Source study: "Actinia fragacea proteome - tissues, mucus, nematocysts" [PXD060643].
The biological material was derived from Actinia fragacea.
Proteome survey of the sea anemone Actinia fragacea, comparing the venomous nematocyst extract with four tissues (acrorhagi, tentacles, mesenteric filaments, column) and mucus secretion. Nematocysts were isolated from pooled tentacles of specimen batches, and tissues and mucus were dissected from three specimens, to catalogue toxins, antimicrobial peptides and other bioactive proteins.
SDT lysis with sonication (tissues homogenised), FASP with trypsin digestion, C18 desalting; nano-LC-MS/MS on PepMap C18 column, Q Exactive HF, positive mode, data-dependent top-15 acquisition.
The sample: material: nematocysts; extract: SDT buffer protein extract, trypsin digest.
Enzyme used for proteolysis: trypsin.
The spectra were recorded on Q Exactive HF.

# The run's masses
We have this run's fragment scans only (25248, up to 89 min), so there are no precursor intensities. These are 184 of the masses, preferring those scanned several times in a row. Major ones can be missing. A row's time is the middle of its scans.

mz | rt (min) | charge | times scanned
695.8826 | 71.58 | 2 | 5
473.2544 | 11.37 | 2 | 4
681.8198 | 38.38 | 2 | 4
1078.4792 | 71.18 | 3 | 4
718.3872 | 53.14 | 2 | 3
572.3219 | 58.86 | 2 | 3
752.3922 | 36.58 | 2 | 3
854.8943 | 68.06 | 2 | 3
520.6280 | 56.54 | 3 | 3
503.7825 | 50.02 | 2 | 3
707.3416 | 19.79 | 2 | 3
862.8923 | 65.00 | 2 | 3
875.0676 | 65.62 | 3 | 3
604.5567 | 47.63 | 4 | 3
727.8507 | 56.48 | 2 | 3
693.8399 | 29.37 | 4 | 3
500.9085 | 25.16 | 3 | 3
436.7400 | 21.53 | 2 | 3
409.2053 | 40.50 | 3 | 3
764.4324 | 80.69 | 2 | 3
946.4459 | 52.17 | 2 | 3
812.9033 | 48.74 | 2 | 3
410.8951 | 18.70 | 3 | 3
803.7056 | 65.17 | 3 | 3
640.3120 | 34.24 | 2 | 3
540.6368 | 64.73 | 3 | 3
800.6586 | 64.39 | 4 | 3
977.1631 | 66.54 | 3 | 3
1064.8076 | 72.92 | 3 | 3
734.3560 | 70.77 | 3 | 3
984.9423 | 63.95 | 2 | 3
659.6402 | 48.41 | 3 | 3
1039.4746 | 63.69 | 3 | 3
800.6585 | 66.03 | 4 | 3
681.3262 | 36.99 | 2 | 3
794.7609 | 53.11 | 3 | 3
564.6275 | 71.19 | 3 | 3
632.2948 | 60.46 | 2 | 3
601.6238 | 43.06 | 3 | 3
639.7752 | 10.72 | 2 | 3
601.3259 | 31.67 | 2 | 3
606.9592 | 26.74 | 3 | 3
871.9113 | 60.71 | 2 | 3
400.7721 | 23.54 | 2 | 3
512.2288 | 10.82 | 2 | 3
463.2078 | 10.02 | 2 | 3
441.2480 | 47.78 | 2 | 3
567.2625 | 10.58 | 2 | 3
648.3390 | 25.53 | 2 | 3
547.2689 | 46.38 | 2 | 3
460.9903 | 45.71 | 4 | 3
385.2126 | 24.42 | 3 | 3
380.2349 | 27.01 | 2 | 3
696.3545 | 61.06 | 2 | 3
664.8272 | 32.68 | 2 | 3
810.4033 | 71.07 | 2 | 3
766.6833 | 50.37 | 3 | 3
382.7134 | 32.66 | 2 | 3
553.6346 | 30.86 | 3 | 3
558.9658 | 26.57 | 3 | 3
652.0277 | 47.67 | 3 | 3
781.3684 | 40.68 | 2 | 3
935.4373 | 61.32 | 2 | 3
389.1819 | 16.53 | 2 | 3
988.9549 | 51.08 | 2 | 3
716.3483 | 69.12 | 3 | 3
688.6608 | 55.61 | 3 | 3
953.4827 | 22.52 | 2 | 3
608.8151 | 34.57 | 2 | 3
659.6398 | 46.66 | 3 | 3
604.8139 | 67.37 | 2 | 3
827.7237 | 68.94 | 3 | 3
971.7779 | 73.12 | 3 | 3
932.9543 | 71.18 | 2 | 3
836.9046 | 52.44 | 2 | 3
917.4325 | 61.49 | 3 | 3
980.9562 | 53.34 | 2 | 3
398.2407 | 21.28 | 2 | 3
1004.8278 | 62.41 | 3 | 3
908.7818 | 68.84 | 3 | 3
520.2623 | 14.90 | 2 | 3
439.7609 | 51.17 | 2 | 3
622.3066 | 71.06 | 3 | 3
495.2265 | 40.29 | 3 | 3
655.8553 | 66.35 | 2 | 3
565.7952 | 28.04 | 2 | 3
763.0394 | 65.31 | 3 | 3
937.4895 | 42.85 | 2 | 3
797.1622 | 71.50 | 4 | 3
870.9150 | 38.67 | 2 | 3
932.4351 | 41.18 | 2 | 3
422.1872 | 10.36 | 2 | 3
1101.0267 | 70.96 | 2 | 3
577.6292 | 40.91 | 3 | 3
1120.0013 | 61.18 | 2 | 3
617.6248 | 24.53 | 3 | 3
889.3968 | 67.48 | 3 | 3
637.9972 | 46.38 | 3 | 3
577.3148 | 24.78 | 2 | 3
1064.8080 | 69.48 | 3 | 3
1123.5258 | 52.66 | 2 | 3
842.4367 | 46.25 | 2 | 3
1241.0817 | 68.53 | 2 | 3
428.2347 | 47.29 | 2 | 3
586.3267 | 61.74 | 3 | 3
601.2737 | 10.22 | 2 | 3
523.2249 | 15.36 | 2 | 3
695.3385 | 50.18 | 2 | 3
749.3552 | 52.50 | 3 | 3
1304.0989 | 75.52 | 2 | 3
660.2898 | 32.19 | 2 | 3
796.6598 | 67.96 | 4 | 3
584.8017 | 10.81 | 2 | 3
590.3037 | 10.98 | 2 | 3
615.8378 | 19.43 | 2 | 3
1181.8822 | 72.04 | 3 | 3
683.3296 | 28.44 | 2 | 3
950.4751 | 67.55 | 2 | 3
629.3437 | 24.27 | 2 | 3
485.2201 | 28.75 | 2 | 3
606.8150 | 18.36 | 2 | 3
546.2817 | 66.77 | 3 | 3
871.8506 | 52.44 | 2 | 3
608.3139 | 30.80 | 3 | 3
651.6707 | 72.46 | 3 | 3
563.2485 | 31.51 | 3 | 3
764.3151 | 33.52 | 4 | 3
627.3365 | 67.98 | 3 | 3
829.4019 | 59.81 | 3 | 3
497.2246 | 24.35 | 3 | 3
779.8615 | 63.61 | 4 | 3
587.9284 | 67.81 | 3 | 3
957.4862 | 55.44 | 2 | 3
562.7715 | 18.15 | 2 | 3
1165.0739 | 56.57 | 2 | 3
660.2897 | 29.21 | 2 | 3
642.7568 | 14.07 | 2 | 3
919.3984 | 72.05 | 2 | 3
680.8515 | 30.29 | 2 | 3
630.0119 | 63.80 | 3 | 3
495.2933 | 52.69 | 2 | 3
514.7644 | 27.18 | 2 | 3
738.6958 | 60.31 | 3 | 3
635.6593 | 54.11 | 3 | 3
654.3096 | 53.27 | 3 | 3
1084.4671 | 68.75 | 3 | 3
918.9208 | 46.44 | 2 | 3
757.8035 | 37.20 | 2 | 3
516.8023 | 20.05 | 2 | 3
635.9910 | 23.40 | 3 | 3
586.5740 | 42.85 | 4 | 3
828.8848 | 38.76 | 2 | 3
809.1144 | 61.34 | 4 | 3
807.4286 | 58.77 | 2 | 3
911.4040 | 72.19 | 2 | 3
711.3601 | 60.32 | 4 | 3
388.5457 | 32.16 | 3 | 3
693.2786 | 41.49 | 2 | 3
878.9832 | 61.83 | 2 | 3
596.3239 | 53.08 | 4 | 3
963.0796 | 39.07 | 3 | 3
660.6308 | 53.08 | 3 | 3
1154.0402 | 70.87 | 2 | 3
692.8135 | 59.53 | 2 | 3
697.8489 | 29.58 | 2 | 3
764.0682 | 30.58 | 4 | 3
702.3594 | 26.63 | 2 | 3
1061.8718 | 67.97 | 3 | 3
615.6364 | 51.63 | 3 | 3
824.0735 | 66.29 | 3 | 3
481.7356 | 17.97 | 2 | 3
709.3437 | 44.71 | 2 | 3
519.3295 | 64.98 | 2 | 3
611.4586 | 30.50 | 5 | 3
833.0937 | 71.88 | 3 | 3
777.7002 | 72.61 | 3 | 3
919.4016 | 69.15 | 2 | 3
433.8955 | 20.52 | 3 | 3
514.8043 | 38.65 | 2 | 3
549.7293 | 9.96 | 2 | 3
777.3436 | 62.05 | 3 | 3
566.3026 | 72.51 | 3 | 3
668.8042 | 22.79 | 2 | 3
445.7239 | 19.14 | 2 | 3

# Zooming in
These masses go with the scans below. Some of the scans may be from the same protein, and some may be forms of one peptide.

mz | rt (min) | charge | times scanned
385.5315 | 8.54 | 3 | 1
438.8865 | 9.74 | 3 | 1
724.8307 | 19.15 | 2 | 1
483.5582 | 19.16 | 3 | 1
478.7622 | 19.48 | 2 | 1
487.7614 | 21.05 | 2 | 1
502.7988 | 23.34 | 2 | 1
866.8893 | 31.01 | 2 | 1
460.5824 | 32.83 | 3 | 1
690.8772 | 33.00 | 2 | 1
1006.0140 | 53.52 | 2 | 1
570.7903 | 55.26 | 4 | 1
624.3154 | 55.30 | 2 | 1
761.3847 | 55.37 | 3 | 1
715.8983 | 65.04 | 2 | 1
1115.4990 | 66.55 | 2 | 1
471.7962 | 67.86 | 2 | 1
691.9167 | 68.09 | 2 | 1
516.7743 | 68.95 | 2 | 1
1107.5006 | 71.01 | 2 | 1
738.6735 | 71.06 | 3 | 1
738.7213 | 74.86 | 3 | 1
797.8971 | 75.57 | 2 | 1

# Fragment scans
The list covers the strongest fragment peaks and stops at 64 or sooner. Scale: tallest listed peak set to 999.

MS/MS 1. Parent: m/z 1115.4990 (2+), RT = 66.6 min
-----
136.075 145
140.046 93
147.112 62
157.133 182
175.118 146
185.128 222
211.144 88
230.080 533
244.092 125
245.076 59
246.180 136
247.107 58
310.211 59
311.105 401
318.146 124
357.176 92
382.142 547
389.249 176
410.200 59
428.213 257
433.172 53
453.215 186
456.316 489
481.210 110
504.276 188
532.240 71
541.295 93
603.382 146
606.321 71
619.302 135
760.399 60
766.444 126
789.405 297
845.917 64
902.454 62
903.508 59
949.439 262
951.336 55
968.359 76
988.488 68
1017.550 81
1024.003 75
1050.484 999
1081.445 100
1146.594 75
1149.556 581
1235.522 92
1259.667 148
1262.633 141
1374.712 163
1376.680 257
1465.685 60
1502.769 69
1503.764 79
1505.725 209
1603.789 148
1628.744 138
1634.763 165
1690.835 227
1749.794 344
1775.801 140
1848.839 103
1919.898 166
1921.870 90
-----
Marked peaks: immonium Y 136.075, y1 175.118, int(EN) 244.092, int(DE) 245.076, b2-CH4SO 247.107, b2 311.105, b3-CH4SO 318.146, int(ENL) 357.176, b3 382.142, y3 389.249, int(M(+15.99)AVD) 433.172, a4 453.215, b4 481.210, y4 504.276, b5-CH4SO 532.240, y5 619.302, y7 789.405, y8 949.439, b8-NH3 951.336, b8 968.359, y9 1050.484, b9 1081.445, y10 1149.556, y11 1262.633, y12 1376.680, y13 1505.725, y14 1634.763, y15 1749.794, y17 1919.898
Matches:
1. YM(+15.99)AVDEENLVTC(+57.02)GLDDTIR (99%)
From: Actin-interacting protein 1 (LOC116298675, A0A6P8ICY5, Actinia tenebrosa)

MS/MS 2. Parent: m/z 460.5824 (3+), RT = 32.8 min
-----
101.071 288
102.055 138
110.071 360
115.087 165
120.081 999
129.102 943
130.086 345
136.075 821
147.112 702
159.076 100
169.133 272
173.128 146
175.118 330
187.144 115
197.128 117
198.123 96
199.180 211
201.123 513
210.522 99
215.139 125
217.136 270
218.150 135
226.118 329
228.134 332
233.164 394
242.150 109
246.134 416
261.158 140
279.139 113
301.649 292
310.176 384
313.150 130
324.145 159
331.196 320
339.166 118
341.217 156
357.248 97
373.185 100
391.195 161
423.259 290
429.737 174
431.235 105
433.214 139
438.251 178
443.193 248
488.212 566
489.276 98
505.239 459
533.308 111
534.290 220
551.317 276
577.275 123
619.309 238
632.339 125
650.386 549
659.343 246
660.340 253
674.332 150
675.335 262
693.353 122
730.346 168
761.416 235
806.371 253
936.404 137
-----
Marked peaks: immonium Q 101.071, immonium F 120.081, y1-H2O 129.102, y1-NH3 130.086, immonium Y 136.075, y1 147.112, int(PQ-CO) 198.123, int(PQ) 226.118, int(QV) 228.134, int(QL) 242.150, b5++ 301.649, y2 310.176, int(VQL) 341.217, b3-H2O 373.185, b3 391.195, y3 423.259, y7-NH3++ 429.737, y7++ 438.251, b4-NH3 488.212, b4 505.239, y4-H2O 533.308, y4-NH3 534.290, y4 551.317, y5 650.386, b6 730.346, y6-NH3 761.416
Matches:
1. KFDNPQVQLYK (99%)
From: Hypoxia up-regulated protein 1 (LOC116293091, A0A6P8HUR4, Actinia tenebrosa)

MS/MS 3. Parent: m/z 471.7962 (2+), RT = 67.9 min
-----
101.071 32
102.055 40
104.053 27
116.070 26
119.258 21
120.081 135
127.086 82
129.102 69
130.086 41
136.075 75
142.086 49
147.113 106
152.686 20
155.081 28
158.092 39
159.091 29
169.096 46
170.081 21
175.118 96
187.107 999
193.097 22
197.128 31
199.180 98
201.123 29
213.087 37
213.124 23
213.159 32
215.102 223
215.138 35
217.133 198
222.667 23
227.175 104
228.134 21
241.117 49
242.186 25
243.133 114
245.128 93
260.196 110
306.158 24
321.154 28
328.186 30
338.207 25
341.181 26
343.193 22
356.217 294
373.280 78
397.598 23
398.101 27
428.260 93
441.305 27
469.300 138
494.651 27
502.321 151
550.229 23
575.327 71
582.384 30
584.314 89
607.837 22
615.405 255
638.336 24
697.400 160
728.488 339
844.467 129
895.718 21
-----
Marked peaks: immonium E 102.055, y1-H2O 129.102, y1-NH3 130.086, y1 147.113, a2 187.107, int(II-CO) 199.180, int(VI) 213.159, b2 215.102, int(IE-CO) 215.138, int(II) 227.175, y2-H2O 242.186, int(IE) 243.133, y2 260.196, b3 328.186, int(IIE-H2O) 338.207, int(IIE) 356.217, y3 373.280, int(IIEL) 469.300, y4 502.321, y5 615.405, y6 728.488
Matches:
1. DVIIELLK (90%)
2. DVILELLK (10%)
From: Importin-7-like (LOC116290283, A0A6P8HDM3, Actinia tenebrosa)

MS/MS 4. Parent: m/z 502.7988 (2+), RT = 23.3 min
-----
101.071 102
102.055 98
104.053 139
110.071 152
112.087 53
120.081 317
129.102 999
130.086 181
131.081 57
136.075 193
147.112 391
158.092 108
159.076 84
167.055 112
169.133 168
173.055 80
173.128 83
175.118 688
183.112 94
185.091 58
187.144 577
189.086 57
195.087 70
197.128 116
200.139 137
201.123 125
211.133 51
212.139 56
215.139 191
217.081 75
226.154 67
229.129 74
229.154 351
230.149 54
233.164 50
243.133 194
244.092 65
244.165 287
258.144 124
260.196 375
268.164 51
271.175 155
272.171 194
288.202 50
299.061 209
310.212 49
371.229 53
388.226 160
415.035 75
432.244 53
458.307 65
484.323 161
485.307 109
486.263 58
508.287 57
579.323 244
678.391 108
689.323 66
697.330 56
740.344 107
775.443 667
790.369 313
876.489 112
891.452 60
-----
Marked peaks: immonium R-NH3 112.087, immonium F 120.081, y1-NH3 158.092, y1 175.118, b2-H2O 212.139, b2 230.149, int(AVS) 258.144, int(PVA) 268.164, y7++ 388.226, y4 508.287, y5 579.323, y6 678.391, y7 775.443, y8 876.489
Matches:
1. KTPVAVSFR (99%)
From: Hypoxia up-regulated protein 1 (LOC116293091, A0A6P8HUR4, Actinia tenebrosa)

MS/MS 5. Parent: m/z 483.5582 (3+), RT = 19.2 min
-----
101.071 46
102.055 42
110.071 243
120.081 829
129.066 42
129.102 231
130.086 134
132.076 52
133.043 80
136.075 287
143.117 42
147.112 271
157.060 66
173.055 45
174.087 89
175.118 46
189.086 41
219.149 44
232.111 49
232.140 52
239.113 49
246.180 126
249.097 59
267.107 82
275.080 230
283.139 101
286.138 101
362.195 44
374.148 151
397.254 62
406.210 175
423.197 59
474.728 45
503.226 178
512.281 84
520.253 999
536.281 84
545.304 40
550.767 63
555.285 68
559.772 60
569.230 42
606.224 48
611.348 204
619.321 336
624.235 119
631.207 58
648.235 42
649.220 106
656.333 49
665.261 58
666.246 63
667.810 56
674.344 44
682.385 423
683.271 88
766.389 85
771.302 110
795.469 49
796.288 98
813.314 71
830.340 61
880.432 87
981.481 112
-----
Marked peaks: immonium E 102.055, immonium H 110.071, immonium F 120.081, y1-H2O 129.102, y1-NH3 130.086, immonium C(cam) 133.043, y1 147.112, a2 174.087, int(HT) 239.113, y2 246.180, int(EH-H2O) 249.097, int(EH) 267.107, int(NC(+57.02)) 275.080, int(VNC(+57.02)) 374.148, y3 406.210, y4-NH3 503.226, y4 520.253, y9-H2O++ 550.767, y9++ 559.772, b5 569.230, y5 619.321, b6-H2O 665.261, b6-NH3 666.246, y11++ 667.810, b6 683.271, y6 766.389, b7-NH3 813.314, b7 830.340, y7 880.432, y8 981.481
Matches:
1. NSEHTNFVNC(+57.02)VK (99%)
From: Actin-interacting protein 1 (LOC116298675, A0A6P8ICY5, Actinia tenebrosa)

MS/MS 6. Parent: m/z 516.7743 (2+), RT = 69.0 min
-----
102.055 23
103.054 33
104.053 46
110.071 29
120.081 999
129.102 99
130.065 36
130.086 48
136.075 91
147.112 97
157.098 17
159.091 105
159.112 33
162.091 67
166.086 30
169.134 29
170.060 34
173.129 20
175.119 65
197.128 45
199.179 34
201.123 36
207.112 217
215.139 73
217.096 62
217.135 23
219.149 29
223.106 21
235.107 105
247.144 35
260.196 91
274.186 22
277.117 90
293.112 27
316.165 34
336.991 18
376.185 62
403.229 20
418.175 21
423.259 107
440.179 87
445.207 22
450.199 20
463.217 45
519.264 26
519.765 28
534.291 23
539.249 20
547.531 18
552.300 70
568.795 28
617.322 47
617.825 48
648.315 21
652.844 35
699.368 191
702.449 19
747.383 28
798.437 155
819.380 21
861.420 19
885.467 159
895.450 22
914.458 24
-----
Marked peaks: immonium E 102.055, immonium F 120.081, y1-H2O 129.102, y1-NH3 130.086, immonium Y 136.075, y1 147.112, a2 207.112, b2-H2O 217.096, int(VF-CO) 219.149, b2 235.107, int(VF) 247.144, y2 260.196, int(FE) 277.117, int(EY) 293.112, b3-H2O 316.165, int(VFE) 376.185, y3 423.259, int(FEY) 440.179, int(SVFE) 463.217, y4-H2O 534.291, int(VFEY) 539.249, y4 552.300, y5 699.368, y6 798.437, y7 885.467
Matches:
1. FSVFEYLK (99%)
From: Citrate transport protein (LOC116303326, A0A6P8IQL3, Actinia tenebrosa)

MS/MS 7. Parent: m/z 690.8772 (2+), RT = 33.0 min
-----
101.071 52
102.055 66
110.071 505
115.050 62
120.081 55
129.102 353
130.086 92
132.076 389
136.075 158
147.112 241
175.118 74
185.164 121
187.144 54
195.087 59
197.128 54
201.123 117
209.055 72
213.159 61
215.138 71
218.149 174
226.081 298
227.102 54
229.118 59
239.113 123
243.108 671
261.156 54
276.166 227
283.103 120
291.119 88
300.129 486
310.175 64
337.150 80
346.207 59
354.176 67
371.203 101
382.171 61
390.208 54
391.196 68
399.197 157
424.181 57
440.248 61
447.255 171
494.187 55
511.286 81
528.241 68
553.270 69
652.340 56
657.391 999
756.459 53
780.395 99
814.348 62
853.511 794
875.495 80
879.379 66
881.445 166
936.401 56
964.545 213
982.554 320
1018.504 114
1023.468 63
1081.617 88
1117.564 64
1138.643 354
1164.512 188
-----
Marked peaks: immonium Q 101.071, immonium F 120.081, y1-H2O 129.102, y1-NH3 130.086, immonium Y 136.075, y1 147.112, b2 276.166, y2 310.175, b3 391.196, y7 875.495
Matches:
1. KFDNPQVQLYK isolated at M+1 (50%)
From: Hypoxia up-regulated protein 1 (LOC116293091, A0A6P8HUR4, Actinia tenebrosa), if the peptide is right

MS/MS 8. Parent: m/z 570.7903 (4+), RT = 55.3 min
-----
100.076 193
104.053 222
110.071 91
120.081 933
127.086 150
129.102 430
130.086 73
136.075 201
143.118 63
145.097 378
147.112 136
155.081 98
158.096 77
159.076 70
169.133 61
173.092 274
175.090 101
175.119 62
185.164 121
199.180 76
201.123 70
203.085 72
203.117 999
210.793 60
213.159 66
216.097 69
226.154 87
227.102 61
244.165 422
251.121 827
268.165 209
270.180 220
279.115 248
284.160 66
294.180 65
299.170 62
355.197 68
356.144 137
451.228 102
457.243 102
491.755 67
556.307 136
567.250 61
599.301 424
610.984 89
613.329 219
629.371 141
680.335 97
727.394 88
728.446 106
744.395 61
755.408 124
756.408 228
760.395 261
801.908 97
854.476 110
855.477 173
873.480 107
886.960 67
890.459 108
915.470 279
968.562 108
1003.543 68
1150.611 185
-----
Marked peaks: immonium M 104.053, immonium H 110.071, immonium F 120.081, y1-H2O 129.102, y1-NH3 130.086, immonium Y 136.075, int(AT-CO) 145.097, y1 147.112, int(AT-H2O) 155.081, int(TG) 159.076, int(AT) 173.092, int(MA-CO) 175.090, int(MA) 203.085, int(TGG) 216.097, y2-H2O 226.154, int(PE) 227.102, y2 244.165, a2 251.121, b2 279.115, y3-H2O 355.197, int(PEE) 356.144, y5 599.301, y6 727.394, y12++ 744.395, y13++ 801.908, y15++ 886.960, y7 890.459, y16++ 915.470, y8 1003.543, y9 1150.611
Matches:
1. FMATGGLDSHIFIYKPEEPK (99%)
From: Actin-interacting protein 1 (LOC116298675, A0A6P8ICY5, Actinia tenebrosa)

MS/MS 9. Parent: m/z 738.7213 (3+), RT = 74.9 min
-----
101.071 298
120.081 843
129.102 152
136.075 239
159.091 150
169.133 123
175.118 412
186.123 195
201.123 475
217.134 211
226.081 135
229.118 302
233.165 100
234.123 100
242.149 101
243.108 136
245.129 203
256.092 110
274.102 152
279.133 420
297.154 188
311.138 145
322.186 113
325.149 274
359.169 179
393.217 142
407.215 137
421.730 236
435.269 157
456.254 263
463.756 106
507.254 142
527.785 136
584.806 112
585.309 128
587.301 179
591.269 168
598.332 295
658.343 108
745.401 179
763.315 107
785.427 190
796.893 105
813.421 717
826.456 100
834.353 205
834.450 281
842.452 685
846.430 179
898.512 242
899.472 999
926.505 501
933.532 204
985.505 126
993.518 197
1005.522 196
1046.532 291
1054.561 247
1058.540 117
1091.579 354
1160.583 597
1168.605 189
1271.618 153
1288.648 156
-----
Marked peaks: immonium Q 101.071, immonium F 120.081, immonium Y 136.075, y1 175.118, a2 201.123, int(PF-CO) 217.134, b2 229.118, int(IQ) 242.149, int(QN) 243.108, int(PF) 245.129, int(FY) 311.138, y2 322.186, b7++ 407.215, y6++ 421.730, y3 435.269, b4 456.254, b8++ 463.756, b9++ 527.785, b10++ 584.806, b10++ M+1 585.309, y4 598.332, b11++ 658.343, y5 745.401, a7 785.427, b7 813.421, y6 842.452, a8 898.512, y7 899.472, b8 926.505, y16++ 993.518, y8 1046.532, b9 1054.561, y9 1160.583, b10 1168.605, y10-NH3 1271.618, y10 1288.648
Matches:
1. VEARPPYIQNFGPFYLFR (75%)

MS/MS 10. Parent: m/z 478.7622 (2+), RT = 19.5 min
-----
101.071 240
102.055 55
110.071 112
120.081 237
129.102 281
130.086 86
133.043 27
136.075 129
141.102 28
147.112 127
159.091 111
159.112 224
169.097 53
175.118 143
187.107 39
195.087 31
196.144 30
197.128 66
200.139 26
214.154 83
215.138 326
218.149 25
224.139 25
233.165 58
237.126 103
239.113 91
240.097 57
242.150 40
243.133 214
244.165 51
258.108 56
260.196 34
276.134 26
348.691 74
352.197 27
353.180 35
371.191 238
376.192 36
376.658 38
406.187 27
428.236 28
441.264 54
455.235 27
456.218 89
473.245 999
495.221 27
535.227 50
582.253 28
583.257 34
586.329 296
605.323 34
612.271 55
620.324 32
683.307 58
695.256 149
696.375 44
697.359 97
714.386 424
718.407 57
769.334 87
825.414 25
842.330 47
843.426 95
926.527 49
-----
Marked peaks: immonium Q 101.071, immonium E 102.055, y1 175.118, int(QI-CO) 214.154, a2 215.138, y4++ 237.126, int(EQ-H2O) 240.097, int(QI) 242.150, b2 243.133, int(EQ) 258.108, y6-H2O++ 348.691, b3-H2O 353.180, b3 371.191, y3 376.192, y4-H2O 455.235, y4-NH3 456.218, y4 473.245, y5 586.329, y6-H2O 696.375, y6-NH3 697.359, y6 714.386, y7-H2O 825.414, y7 843.426
Matches:
1. LEQIPSNR (99%)
From: Heat shock protein homolog (LOC116303828, A0A6P8ISI5, Actinia tenebrosa)

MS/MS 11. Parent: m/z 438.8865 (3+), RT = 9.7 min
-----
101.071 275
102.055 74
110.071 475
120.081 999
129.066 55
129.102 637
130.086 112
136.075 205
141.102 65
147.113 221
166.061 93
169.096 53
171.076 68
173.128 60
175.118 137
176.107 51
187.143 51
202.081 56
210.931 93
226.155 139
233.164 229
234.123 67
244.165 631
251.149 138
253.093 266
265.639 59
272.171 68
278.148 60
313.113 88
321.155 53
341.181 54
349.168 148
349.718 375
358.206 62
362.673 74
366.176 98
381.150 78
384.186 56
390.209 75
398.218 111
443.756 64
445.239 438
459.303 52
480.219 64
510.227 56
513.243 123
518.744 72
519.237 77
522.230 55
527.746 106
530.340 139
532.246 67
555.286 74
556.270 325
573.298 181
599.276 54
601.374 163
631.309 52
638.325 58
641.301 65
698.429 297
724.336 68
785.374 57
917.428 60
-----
Marked peaks: immonium Q 101.071, immonium H 110.071, immonium F 120.081, y1-H2O 129.102, y1-NH3 130.086, y1 147.113, int(SN) 202.081, y2-H2O 226.155, a2 233.164, y2 244.165, int(IH) 251.149, int(HD) 253.093, y5-H2O++ 278.148, b5++ 321.155, y3-NH3 341.181, y3 358.206, b6-H2O++ 362.673, int(IHD) 366.176, int(HDQ) 381.150, b3 398.218, y4 445.239, b4 513.243, y9-H2O++ 518.744, y9-NH3++ 519.237, y9++ 527.746, y5-H2O 555.286, y5-NH3 556.270, y5 573.298, b5 641.301, b6-H2O 724.336, y7-NH3 785.374, y8 917.428
Matches:
1. FIHDQTQSNPK (99%)
From: Citrate transport protein (LOC116303326, A0A6P8IQL3, Actinia tenebrosa)

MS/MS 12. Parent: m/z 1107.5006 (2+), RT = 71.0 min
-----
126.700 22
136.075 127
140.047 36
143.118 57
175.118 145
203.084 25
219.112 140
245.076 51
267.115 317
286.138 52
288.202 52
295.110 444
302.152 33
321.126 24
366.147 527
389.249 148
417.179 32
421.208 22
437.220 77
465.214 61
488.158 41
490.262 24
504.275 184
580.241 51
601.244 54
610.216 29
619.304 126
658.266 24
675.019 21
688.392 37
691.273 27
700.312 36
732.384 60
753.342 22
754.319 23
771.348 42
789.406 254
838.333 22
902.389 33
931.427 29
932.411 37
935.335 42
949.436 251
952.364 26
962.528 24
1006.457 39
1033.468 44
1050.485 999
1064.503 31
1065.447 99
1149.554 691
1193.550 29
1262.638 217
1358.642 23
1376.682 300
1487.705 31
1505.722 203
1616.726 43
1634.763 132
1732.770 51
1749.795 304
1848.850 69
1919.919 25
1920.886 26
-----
Against scan 1, the neutral mass is about 16.00 Da lighter. The peaks in common include scan 1's y8, y9, y10, y11, y12, y13, y14 and y15. Moved by the same mass: that scan's b2 to 295.110, b3 to 366.147, b4 to 465.214, b8 to 952.364, b9 to 1065.447.
Marked peaks: immonium Y 136.075, y1 175.118, int(MA) 203.084, int(DE) 245.076, a2 267.115, int(AVD) 286.138, y2 288.202, b2 295.110, int(MAV) 302.152, b3 366.147, y3 389.249, int(MAVD) 417.179, a4 437.220, b4 465.214, int(DEEN) 488.158, y4 504.275, b5 580.241, y5 619.304, b6-H2O 691.273, y6 732.384, y7 789.406, b7 838.333, y8-H2O 931.427, y8-NH3 932.411, b8-NH3 935.335, y8 949.436, b8 952.364, y9-NH3 1033.468, y9 1050.485, b9 1065.447, y10 1149.554, y11 1262.638, y12 1376.682, y13-H2O 1487.705, y13 1505.722, y14 1634.763, y15-NH3 1732.770, y15 1749.795, y16 1848.850
Matches:
1. YMAVDEENLVTC(+57.02)GLDDTIR (90%)
From: Actin-interacting protein 1 (LOC116298675, A0A6P8ICY5, Actinia tenebrosa)

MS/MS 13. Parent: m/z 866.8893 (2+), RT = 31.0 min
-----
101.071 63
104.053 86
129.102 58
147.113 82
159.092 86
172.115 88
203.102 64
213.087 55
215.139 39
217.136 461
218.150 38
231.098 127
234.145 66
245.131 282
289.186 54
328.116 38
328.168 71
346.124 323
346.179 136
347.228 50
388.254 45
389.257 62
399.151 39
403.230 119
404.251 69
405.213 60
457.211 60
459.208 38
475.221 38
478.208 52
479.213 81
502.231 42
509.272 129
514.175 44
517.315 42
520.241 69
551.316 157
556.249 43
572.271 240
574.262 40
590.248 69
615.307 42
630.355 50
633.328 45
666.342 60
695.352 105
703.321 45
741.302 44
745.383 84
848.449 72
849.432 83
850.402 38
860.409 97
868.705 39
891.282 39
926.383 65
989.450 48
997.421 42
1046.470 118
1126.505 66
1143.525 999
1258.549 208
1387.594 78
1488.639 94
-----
Marked peaks: immonium Q 101.071, immonium M 104.053, y1-H2O 129.102, y1 147.113, int(TE-CO) 203.102, int(DP) 213.087, int(LT) 215.139, a2 217.136, y2 218.150, int(TE) 231.098, b2 245.131, y3 289.186, int(TED-H2O) 328.116, b3-H2O 328.168, int(TED) 346.124, b3 346.179, int(EDPG) 399.151, y4 403.230, b4-H2O 457.211, int(LTED) 459.208, b4 475.221, int(PGEDD) 514.175, y11++ 572.271, b5 590.248, y6 630.355, y7 745.383, y8 860.409, y9 989.450, y10 1046.470, y11-NH3 1126.505, y11 1143.525, y12 1258.549, y13 1387.594, y14 1488.639
Matches:
1. MLTEDPGEDDQVNAAK (99%)
From: Importin-7-like (LOC116290283, A0A6P8HDM3, Actinia tenebrosa)

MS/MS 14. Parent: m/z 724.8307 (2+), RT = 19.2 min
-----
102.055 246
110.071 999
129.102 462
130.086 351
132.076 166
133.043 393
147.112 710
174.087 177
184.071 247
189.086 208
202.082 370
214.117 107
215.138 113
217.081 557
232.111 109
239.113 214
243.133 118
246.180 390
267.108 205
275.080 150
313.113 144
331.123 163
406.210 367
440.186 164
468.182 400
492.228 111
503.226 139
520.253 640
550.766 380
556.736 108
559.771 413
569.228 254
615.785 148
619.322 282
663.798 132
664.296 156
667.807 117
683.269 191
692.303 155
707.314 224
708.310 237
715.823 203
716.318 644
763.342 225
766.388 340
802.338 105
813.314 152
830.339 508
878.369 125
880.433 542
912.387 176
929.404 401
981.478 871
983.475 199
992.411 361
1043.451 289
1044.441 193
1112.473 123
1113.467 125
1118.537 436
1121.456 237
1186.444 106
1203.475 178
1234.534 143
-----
Same neutral mass as scan 5, at another charge and at about the same time. Recurring here: scan 5's y3, y4, y5, y6, y7, y8, y9++ and y11++.
Marked peaks: immonium E 102.055, immonium H 110.071, y1-H2O 129.102, y1-NH3 130.086, immonium C(cam) 133.043, y1 147.112, a2 174.087, b2-H2O 184.071, int(SE-CO) 189.086, b2 202.082, int(VN) 214.117, int(SE) 217.081, int(HT) 239.113, y2 246.180, int(EH) 267.108, int(NC(+57.02)) 275.080, b3-H2O 313.113, b3 331.123, y3 406.210, a4 440.186, b4 468.182, y4-NH3 503.226, y4 520.253, y9-H2O++ 550.766, y9++ 559.771, b5 569.228, y10-NH3++ 615.785, y5 619.322, y11++ 667.807, b6 683.269, precursor-H2O++ 715.823, precursor-NH3++ 716.318, y6 766.388, b7-NH3 813.314, b7 830.339, y7 880.433, b8-NH3 912.387, b8 929.404, y8 981.478, b9 1043.451, y9 1118.537, b10-NH3 1186.444, b10 1203.475
Matches:
1. NSEHTNFVNC(+57.02)VK (99%)
From: Actin-interacting protein 1 (LOC116298675, A0A6P8ICY5, Actinia tenebrosa)

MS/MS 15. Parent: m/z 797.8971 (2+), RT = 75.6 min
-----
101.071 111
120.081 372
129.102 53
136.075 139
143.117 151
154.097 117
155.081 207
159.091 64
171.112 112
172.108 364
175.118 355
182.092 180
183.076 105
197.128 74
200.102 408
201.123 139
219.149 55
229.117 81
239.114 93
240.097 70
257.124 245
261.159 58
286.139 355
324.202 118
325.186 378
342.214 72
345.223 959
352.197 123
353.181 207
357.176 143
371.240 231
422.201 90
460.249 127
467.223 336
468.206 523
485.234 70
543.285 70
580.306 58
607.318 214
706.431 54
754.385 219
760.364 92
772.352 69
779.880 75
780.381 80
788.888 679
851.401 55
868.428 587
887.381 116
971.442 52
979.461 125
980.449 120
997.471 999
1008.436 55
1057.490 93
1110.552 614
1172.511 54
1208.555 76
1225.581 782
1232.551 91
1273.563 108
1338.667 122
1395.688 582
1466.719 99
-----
Marked peaks: a1 101.071, immonium F 120.081, int(GL-CO) 143.117, int(GL) 171.112, a2 172.108, y1 175.118, b2-H2O 182.092, b2-NH3 183.076, b2 200.102, int(LD-CO) 201.123, int(LD) 229.117, b3-H2O 239.114, b3-NH3 240.097, b3 257.124, int(GLD) 286.139, y3 345.223, b4-H2O 352.197, b4-NH3 353.181, int(IEN) 357.176, y4 460.249, b5-H2O 467.223, b5-NH3 468.206, b5 485.234, b6-H2O 580.306, y5 607.318, y6 754.385, precursor-H2O++ 788.888, y7-NH3 851.401, y7 868.428, b9-NH3 971.442, y8-H2O 979.461, y8-NH3 980.449, y8 997.471, y9 1110.552, y10-NH3 1208.555, y10 1225.581, b11-H2O 1232.551, y11 1338.667, y12 1395.688, y13 1466.719
Matches:
1. QAGLDIENFFDGIR (99%)
From: Uncharacterized protein LOC116300887 (LOC116300887, A0A6P8IGA9, Actinia tenebrosa)

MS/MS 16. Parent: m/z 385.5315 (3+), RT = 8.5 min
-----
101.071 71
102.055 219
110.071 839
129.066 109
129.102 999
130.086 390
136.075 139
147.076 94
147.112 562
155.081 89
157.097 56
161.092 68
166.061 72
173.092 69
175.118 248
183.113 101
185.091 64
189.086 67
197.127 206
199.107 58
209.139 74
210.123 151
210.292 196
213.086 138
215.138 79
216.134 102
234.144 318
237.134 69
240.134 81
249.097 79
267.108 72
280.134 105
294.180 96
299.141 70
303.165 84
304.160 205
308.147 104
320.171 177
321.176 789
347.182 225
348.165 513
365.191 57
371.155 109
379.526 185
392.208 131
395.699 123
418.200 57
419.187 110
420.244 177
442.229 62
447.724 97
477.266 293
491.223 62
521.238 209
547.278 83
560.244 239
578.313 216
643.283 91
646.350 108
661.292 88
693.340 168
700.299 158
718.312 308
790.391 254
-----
Marked peaks: a1 102.055, immonium H 110.071, y1 175.118, a2 215.138, y2 304.160, precursor-H2O+++ 379.526, y6++ 392.208, y3 419.187, y7-H2O++ 447.724, b4-H2O 491.223, y4 547.278, y5 646.350
Matches:
1. ELEHVKDER (95%)
From: Nucleoprotein TPR-like (LOC116291516, A0A6P8HFI8, Actinia tenebrosa)

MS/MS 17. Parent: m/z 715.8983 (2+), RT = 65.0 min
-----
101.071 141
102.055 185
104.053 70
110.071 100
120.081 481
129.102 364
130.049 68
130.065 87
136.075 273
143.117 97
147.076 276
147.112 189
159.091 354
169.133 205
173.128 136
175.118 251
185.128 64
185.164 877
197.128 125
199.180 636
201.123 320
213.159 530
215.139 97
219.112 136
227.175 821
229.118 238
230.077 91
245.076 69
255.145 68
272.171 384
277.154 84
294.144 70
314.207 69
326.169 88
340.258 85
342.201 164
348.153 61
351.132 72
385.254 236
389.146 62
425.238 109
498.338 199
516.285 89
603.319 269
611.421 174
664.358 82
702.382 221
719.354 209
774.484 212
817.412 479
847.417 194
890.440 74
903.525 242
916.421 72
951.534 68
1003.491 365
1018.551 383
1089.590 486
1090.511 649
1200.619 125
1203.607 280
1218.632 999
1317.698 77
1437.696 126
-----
Marked peaks: immonium E 102.055, immonium Y 136.075, y1 175.118, a2 185.164, b2 213.159, y2-NH3 255.145, y2 272.171, a3 314.207, int(LLL) 340.258, b3 342.201, y3 385.254, y4 498.338, y5 611.421, y6 774.484, y7 903.525, y8 1018.551, y9 1089.590, y10-H2O 1200.619, y10 1218.632, y11 1317.698
Matches:
1. IVEADEYLLLPR (99%)
From: Kelch-like protein 12 (LOC116306067, A0A6P8IXQ6, Actinia tenebrosa)

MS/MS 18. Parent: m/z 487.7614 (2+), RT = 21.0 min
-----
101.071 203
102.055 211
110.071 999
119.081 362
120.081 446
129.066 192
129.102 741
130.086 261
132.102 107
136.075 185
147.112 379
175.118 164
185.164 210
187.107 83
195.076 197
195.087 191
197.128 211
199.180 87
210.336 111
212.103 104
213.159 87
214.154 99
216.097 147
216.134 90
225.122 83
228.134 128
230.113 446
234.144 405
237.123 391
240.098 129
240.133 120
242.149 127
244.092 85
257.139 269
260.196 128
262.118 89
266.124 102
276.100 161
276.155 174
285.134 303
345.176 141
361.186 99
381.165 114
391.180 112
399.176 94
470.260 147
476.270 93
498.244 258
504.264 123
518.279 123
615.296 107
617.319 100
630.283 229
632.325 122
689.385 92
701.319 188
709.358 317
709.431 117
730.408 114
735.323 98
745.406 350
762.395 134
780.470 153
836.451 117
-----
Marked peaks: immonium Q 101.071, immonium E 102.055, y1-H2O 129.102, y1-NH3 130.086, y1 147.112, b2-H2O 212.103, b2 230.113, y2 276.155, y3 391.180, y4 504.264, y5-NH3 615.296, y5 632.325, y6 745.406
Matches:
1. TQIQLDEK (99%)
From: Citrate transport protein (LOC116303326, A0A6P8IQL3, Actinia tenebrosa)

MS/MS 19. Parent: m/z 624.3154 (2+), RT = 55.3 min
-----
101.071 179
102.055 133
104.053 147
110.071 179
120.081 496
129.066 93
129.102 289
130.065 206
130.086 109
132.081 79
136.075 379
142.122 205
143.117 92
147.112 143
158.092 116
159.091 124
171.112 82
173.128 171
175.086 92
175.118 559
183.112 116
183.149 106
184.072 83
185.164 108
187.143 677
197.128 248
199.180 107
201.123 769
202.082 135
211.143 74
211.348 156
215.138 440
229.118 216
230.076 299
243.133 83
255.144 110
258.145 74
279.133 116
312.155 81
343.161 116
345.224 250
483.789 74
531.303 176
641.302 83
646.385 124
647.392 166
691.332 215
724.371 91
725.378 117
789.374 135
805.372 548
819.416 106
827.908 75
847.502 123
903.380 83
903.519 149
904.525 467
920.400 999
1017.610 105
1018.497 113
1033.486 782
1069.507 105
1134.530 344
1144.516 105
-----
Marked peaks: int(GI-CO) 143.117, y1-NH3 158.092, immonium W 159.091, int(GI) 171.112, y1 175.118, a2 187.143, b2-H2O 197.128, int(LD-CO) 201.123, int(DN-CO) 202.082, b2 215.138, int(LD) 229.118, int(DN) 230.076, int(LDN) 343.161, y3 345.224, y4 531.303, y5 691.332, y6 805.372, y7-NH3 903.380, y7 920.400, y8 1033.486, y9 1134.530
Matches:
1. LTLDNC(+57.02)WGIR (99%)
From: Kelch-like protein 12 (LOC116306067, A0A6P8IXQ6, Actinia tenebrosa)

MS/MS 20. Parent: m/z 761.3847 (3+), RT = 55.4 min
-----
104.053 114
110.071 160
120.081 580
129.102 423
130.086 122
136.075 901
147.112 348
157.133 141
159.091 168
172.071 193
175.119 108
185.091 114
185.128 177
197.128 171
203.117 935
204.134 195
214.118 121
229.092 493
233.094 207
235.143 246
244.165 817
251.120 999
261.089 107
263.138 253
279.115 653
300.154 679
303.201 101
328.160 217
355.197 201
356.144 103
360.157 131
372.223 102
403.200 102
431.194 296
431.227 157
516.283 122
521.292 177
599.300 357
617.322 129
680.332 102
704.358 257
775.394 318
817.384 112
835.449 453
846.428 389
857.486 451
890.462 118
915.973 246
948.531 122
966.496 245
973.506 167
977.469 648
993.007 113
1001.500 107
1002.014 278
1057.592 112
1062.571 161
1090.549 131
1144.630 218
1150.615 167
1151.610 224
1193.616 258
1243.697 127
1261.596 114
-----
Marked peaks: immonium M 104.053, immonium H 110.071, immonium F 120.081, y1-H2O 129.102, y1-NH3 130.086, immonium Y 136.075, y1 147.112, y2 244.165, a2 251.120, b2 279.115, y5++ 300.154, y3-H2O 355.197, int(PEE) 356.144, y5 599.300, y7 890.462, y18-NH3++ 993.007, y18++ 1001.500, y9 1150.615, y9 M+1 1151.610
Matches:
1. FMATGGLDSHIFIYKPEEPK isolated at M+2 (90%)
From: Actin-interacting protein 1 (LOC116298675, A0A6P8ICY5, Actinia tenebrosa)

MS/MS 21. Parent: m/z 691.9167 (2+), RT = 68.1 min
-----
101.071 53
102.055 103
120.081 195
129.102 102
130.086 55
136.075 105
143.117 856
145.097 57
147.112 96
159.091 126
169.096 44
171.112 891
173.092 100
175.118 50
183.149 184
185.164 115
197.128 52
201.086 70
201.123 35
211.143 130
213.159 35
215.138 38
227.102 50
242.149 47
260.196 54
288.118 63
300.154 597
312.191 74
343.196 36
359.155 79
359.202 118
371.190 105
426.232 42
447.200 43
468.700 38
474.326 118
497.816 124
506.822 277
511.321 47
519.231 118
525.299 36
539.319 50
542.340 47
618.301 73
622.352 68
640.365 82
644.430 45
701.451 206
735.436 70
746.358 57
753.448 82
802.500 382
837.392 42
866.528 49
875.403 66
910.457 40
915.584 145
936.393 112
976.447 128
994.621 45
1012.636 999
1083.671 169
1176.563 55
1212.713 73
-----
Marked peaks: immonium E 102.055, y1-H2O 129.102, y1-NH3 130.086, a2 143.117, y1 147.112, int(AP) 169.096, b2 171.112, int(EA-CO) 173.092, int(PL-CO) 183.149, int(LT-H2O) 197.128, int(EA) 201.086, int(PL) 211.143, int(LT) 215.138, y2 260.196, b3 300.154, int(PLT) 312.191, a4 343.196, b4 371.190, int(PLTGG) 426.232, y4 474.326, y10-H2O++ 497.816, y10++ 506.822, int(PLTGGI) 539.319, y11++ 542.340, y6 644.430, y7 701.451, y8 802.500, y9 915.584, y10-H2O 994.621, y10 1012.636, y11 1083.671, y12 1212.713
Matches:
1. GIEAPLTGGITLLK (99%)
From: Uncharacterized protein LOC116300887 (LOC116300887, A0A6P8IGA9, Actinia tenebrosa)

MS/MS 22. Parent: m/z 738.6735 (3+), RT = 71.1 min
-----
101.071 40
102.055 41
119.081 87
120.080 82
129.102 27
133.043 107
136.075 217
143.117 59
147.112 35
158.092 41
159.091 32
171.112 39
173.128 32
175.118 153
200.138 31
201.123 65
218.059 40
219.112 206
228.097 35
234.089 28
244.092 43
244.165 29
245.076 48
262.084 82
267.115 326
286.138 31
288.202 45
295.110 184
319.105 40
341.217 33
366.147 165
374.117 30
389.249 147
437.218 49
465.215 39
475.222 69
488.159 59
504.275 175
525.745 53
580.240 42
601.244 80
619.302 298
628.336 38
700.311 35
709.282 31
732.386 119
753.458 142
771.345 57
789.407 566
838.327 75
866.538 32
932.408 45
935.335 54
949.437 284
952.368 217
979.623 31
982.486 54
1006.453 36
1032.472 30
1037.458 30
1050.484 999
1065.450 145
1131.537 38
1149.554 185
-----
Same neutral mass as scan 12, at another charge and at about the same time. The peaks in common include that scan's y3, y4, y5, y6, y7, y8, y9 and y10.
Marked peaks: immonium E 102.055, immonium C(cam) 133.043, immonium Y 136.075, int(AV-CO) 143.117, y1-NH3 158.092, int(AV) 171.112, int(VT-CO) 173.128, y1 175.118, int(VT) 201.123, int(C(+57.02)G) 218.059, int(TC(+57.02)-CO) 234.089, int(EN) 244.092, int(DE) 245.076, int(TC(+57.02)) 262.084, a2 267.115, int(AVD) 286.138, y2 288.202, b2 295.110, int(TC(+57.02)G) 319.105, b3 366.147, int(DEE) 374.117, y3 389.249, a4 437.218, b4 465.215, y8++ 475.222, int(DEEN) 488.159, y4 504.275, y9++ 525.745, b5 580.240, y5 619.302, b6 709.282, y6 732.386, y7 789.407, b7 838.327, y8-NH3 932.408, b8-NH3 935.335, y8 949.437, b8 952.368, y9-H2O 1032.472, a9 1037.458, y9 1050.484, b9 1065.450, y10-H2O 1131.537, y10 1149.554
Matches:
1. YMAVDEENLVTC(+57.02)GLDDTIR (99%)
From: Actin-interacting protein 1 (LOC116298675, A0A6P8ICY5, Actinia tenebrosa)

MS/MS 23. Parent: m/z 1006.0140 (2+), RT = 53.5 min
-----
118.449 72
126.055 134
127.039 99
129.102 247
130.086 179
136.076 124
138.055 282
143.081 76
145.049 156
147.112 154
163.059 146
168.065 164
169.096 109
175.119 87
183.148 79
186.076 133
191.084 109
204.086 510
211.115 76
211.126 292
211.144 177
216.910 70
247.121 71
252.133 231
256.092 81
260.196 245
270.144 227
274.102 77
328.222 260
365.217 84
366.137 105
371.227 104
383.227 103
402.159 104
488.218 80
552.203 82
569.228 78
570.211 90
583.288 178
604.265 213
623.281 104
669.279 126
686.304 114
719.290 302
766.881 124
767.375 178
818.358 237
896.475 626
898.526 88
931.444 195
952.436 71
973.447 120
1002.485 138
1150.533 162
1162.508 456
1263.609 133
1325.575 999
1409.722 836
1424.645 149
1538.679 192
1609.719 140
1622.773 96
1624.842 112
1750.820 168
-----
Marked peaks: none
Matches: unknown
Several fragments fit a peptide of similar m/z: GAGTDANVYC(+57.02)ALVDEEGNR [z=2] - y1 175.119, b5 402.159, y5 604.265, y6 719.290, y8 931.444, y9 1002.485, y10 1162.508, y11 1325.575, y12 1424.645, y14 1609.719

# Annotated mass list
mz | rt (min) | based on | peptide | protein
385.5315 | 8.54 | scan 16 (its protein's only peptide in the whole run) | ELEHVKDER | Nucleoprotein TPR-like (A0A6P8HFI8) (rests on one peptide)
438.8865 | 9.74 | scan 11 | FIHDQTQSNPK | Citrate transport protein (A0A6P8IQL3)
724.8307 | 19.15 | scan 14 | NSEHTNFVNC(+57.02)VK | Actin-interacting protein 1 (A0A6P8ICY5)
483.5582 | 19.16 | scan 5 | NSEHTNFVNC(+57.02)VK | Actin-interacting protein 1 (A0A6P8ICY5)
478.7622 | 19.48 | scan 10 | LEQIPSNR | Heat shock protein homolog (A0A6P8ISI5)
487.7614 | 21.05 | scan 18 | TQIQLDEK | Citrate transport protein (A0A6P8IQL3)
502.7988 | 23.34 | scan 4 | KTPVAVSFR | Hypoxia up-regulated protein 1 (A0A6P8HUR4)
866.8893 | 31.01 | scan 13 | MLTEDPGEDDQVNAAK | Importin-7-like (A0A6P8HDM3)
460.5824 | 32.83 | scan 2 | KFDNPQVQLYK | Hypoxia up-regulated protein 1 (A0A6P8HUR4)
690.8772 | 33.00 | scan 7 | KFDNPQVQLYK isolated at M+1 (only a guess) | Hypoxia up-regulated protein 1 (A0A6P8HUR4), if the peptide is right
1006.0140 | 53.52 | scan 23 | unknown | -
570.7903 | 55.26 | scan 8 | FMATGGLDSHIFIYKPEEPK | Actin-interacting protein 1 (A0A6P8ICY5)
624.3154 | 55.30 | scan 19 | LTLDNC(+57.02)WGIR | Kelch-like protein 12 (A0A6P8IXQ6)
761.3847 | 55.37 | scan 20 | FMATGGLDSHIFIYKPEEPK isolated at M+2 | Actin-interacting protein 1 (A0A6P8ICY5)
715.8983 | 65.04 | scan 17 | IVEADEYLLLPR | Kelch-like protein 12 (A0A6P8IXQ6)
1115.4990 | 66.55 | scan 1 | YM(+15.99)AVDEENLVTC(+57.02)GLDDTIR | Actin-interacting protein 1 (A0A6P8ICY5)
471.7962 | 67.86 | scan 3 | DVIIELLK | Importin-7-like (A0A6P8HDM3)
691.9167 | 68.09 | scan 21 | GIEAPLTGGITLLK | Uncharacterized protein LOC116300887 (A0A6P8IGA9)
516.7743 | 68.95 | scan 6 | FSVFEYLK | Citrate transport protein (A0A6P8IQL3)
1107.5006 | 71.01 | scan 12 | YMAVDEENLVTC(+57.02)GLDDTIR | Actin-interacting protein 1 (A0A6P8ICY5)
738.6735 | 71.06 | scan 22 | YMAVDEENLVTC(+57.02)GLDDTIR | Actin-interacting protein 1 (A0A6P8ICY5)
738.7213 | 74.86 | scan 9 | VEARPPYIQNFGPFYLFR (uncertain) | -
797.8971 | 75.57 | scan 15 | QAGLDIENFFDGIR | Uncharacterized protein LOC116300887 (A0A6P8IGA9)

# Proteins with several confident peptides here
- Scans 1, 5, 8, 12, 14, 20 and 22: 3 peptides of Actin-interacting protein 1 (LOC116298675, A0A6P8ICY5, Actinia tenebrosa). These scans cover residues 185-196, 371-389 and 546-565 of its 607 residues.
- Scans 2 and 4: 2 peptides of Hypoxia up-regulated protein 1 (LOC116293091, A0A6P8HUR4, Actinia tenebrosa). These scans cover residues 67-75 and 107-117 of its 297 residues. Scan 7 may belong here too.
- Scans 3 and 13: 2 peptides of Importin-7-like (LOC116290283, A0A6P8HDM3, Actinia tenebrosa). These scans cover residues 545-552 and 731-746 of its 1036 residues.
- Scans 6, 11 and 18: 3 peptides of Citrate transport protein (LOC116303326, A0A6P8IQL3, Actinia tenebrosa). These scans cover residues 67-74, 118-125 and 166-176 of its 327 residues.
- Scans 15 and 21: 2 peptides of Uncharacterized protein LOC116300887 (LOC116300887, A0A6P8IGA9, Actinia tenebrosa). These scans cover residues 143-156 and 221-234 of its 364 residues.
- Scans 17 and 19: 2 peptides of Kelch-like protein 12 (LOC116306067, A0A6P8IXQ6, Actinia tenebrosa). These scans cover residues 135-144 and 170-181 of its 614 residues.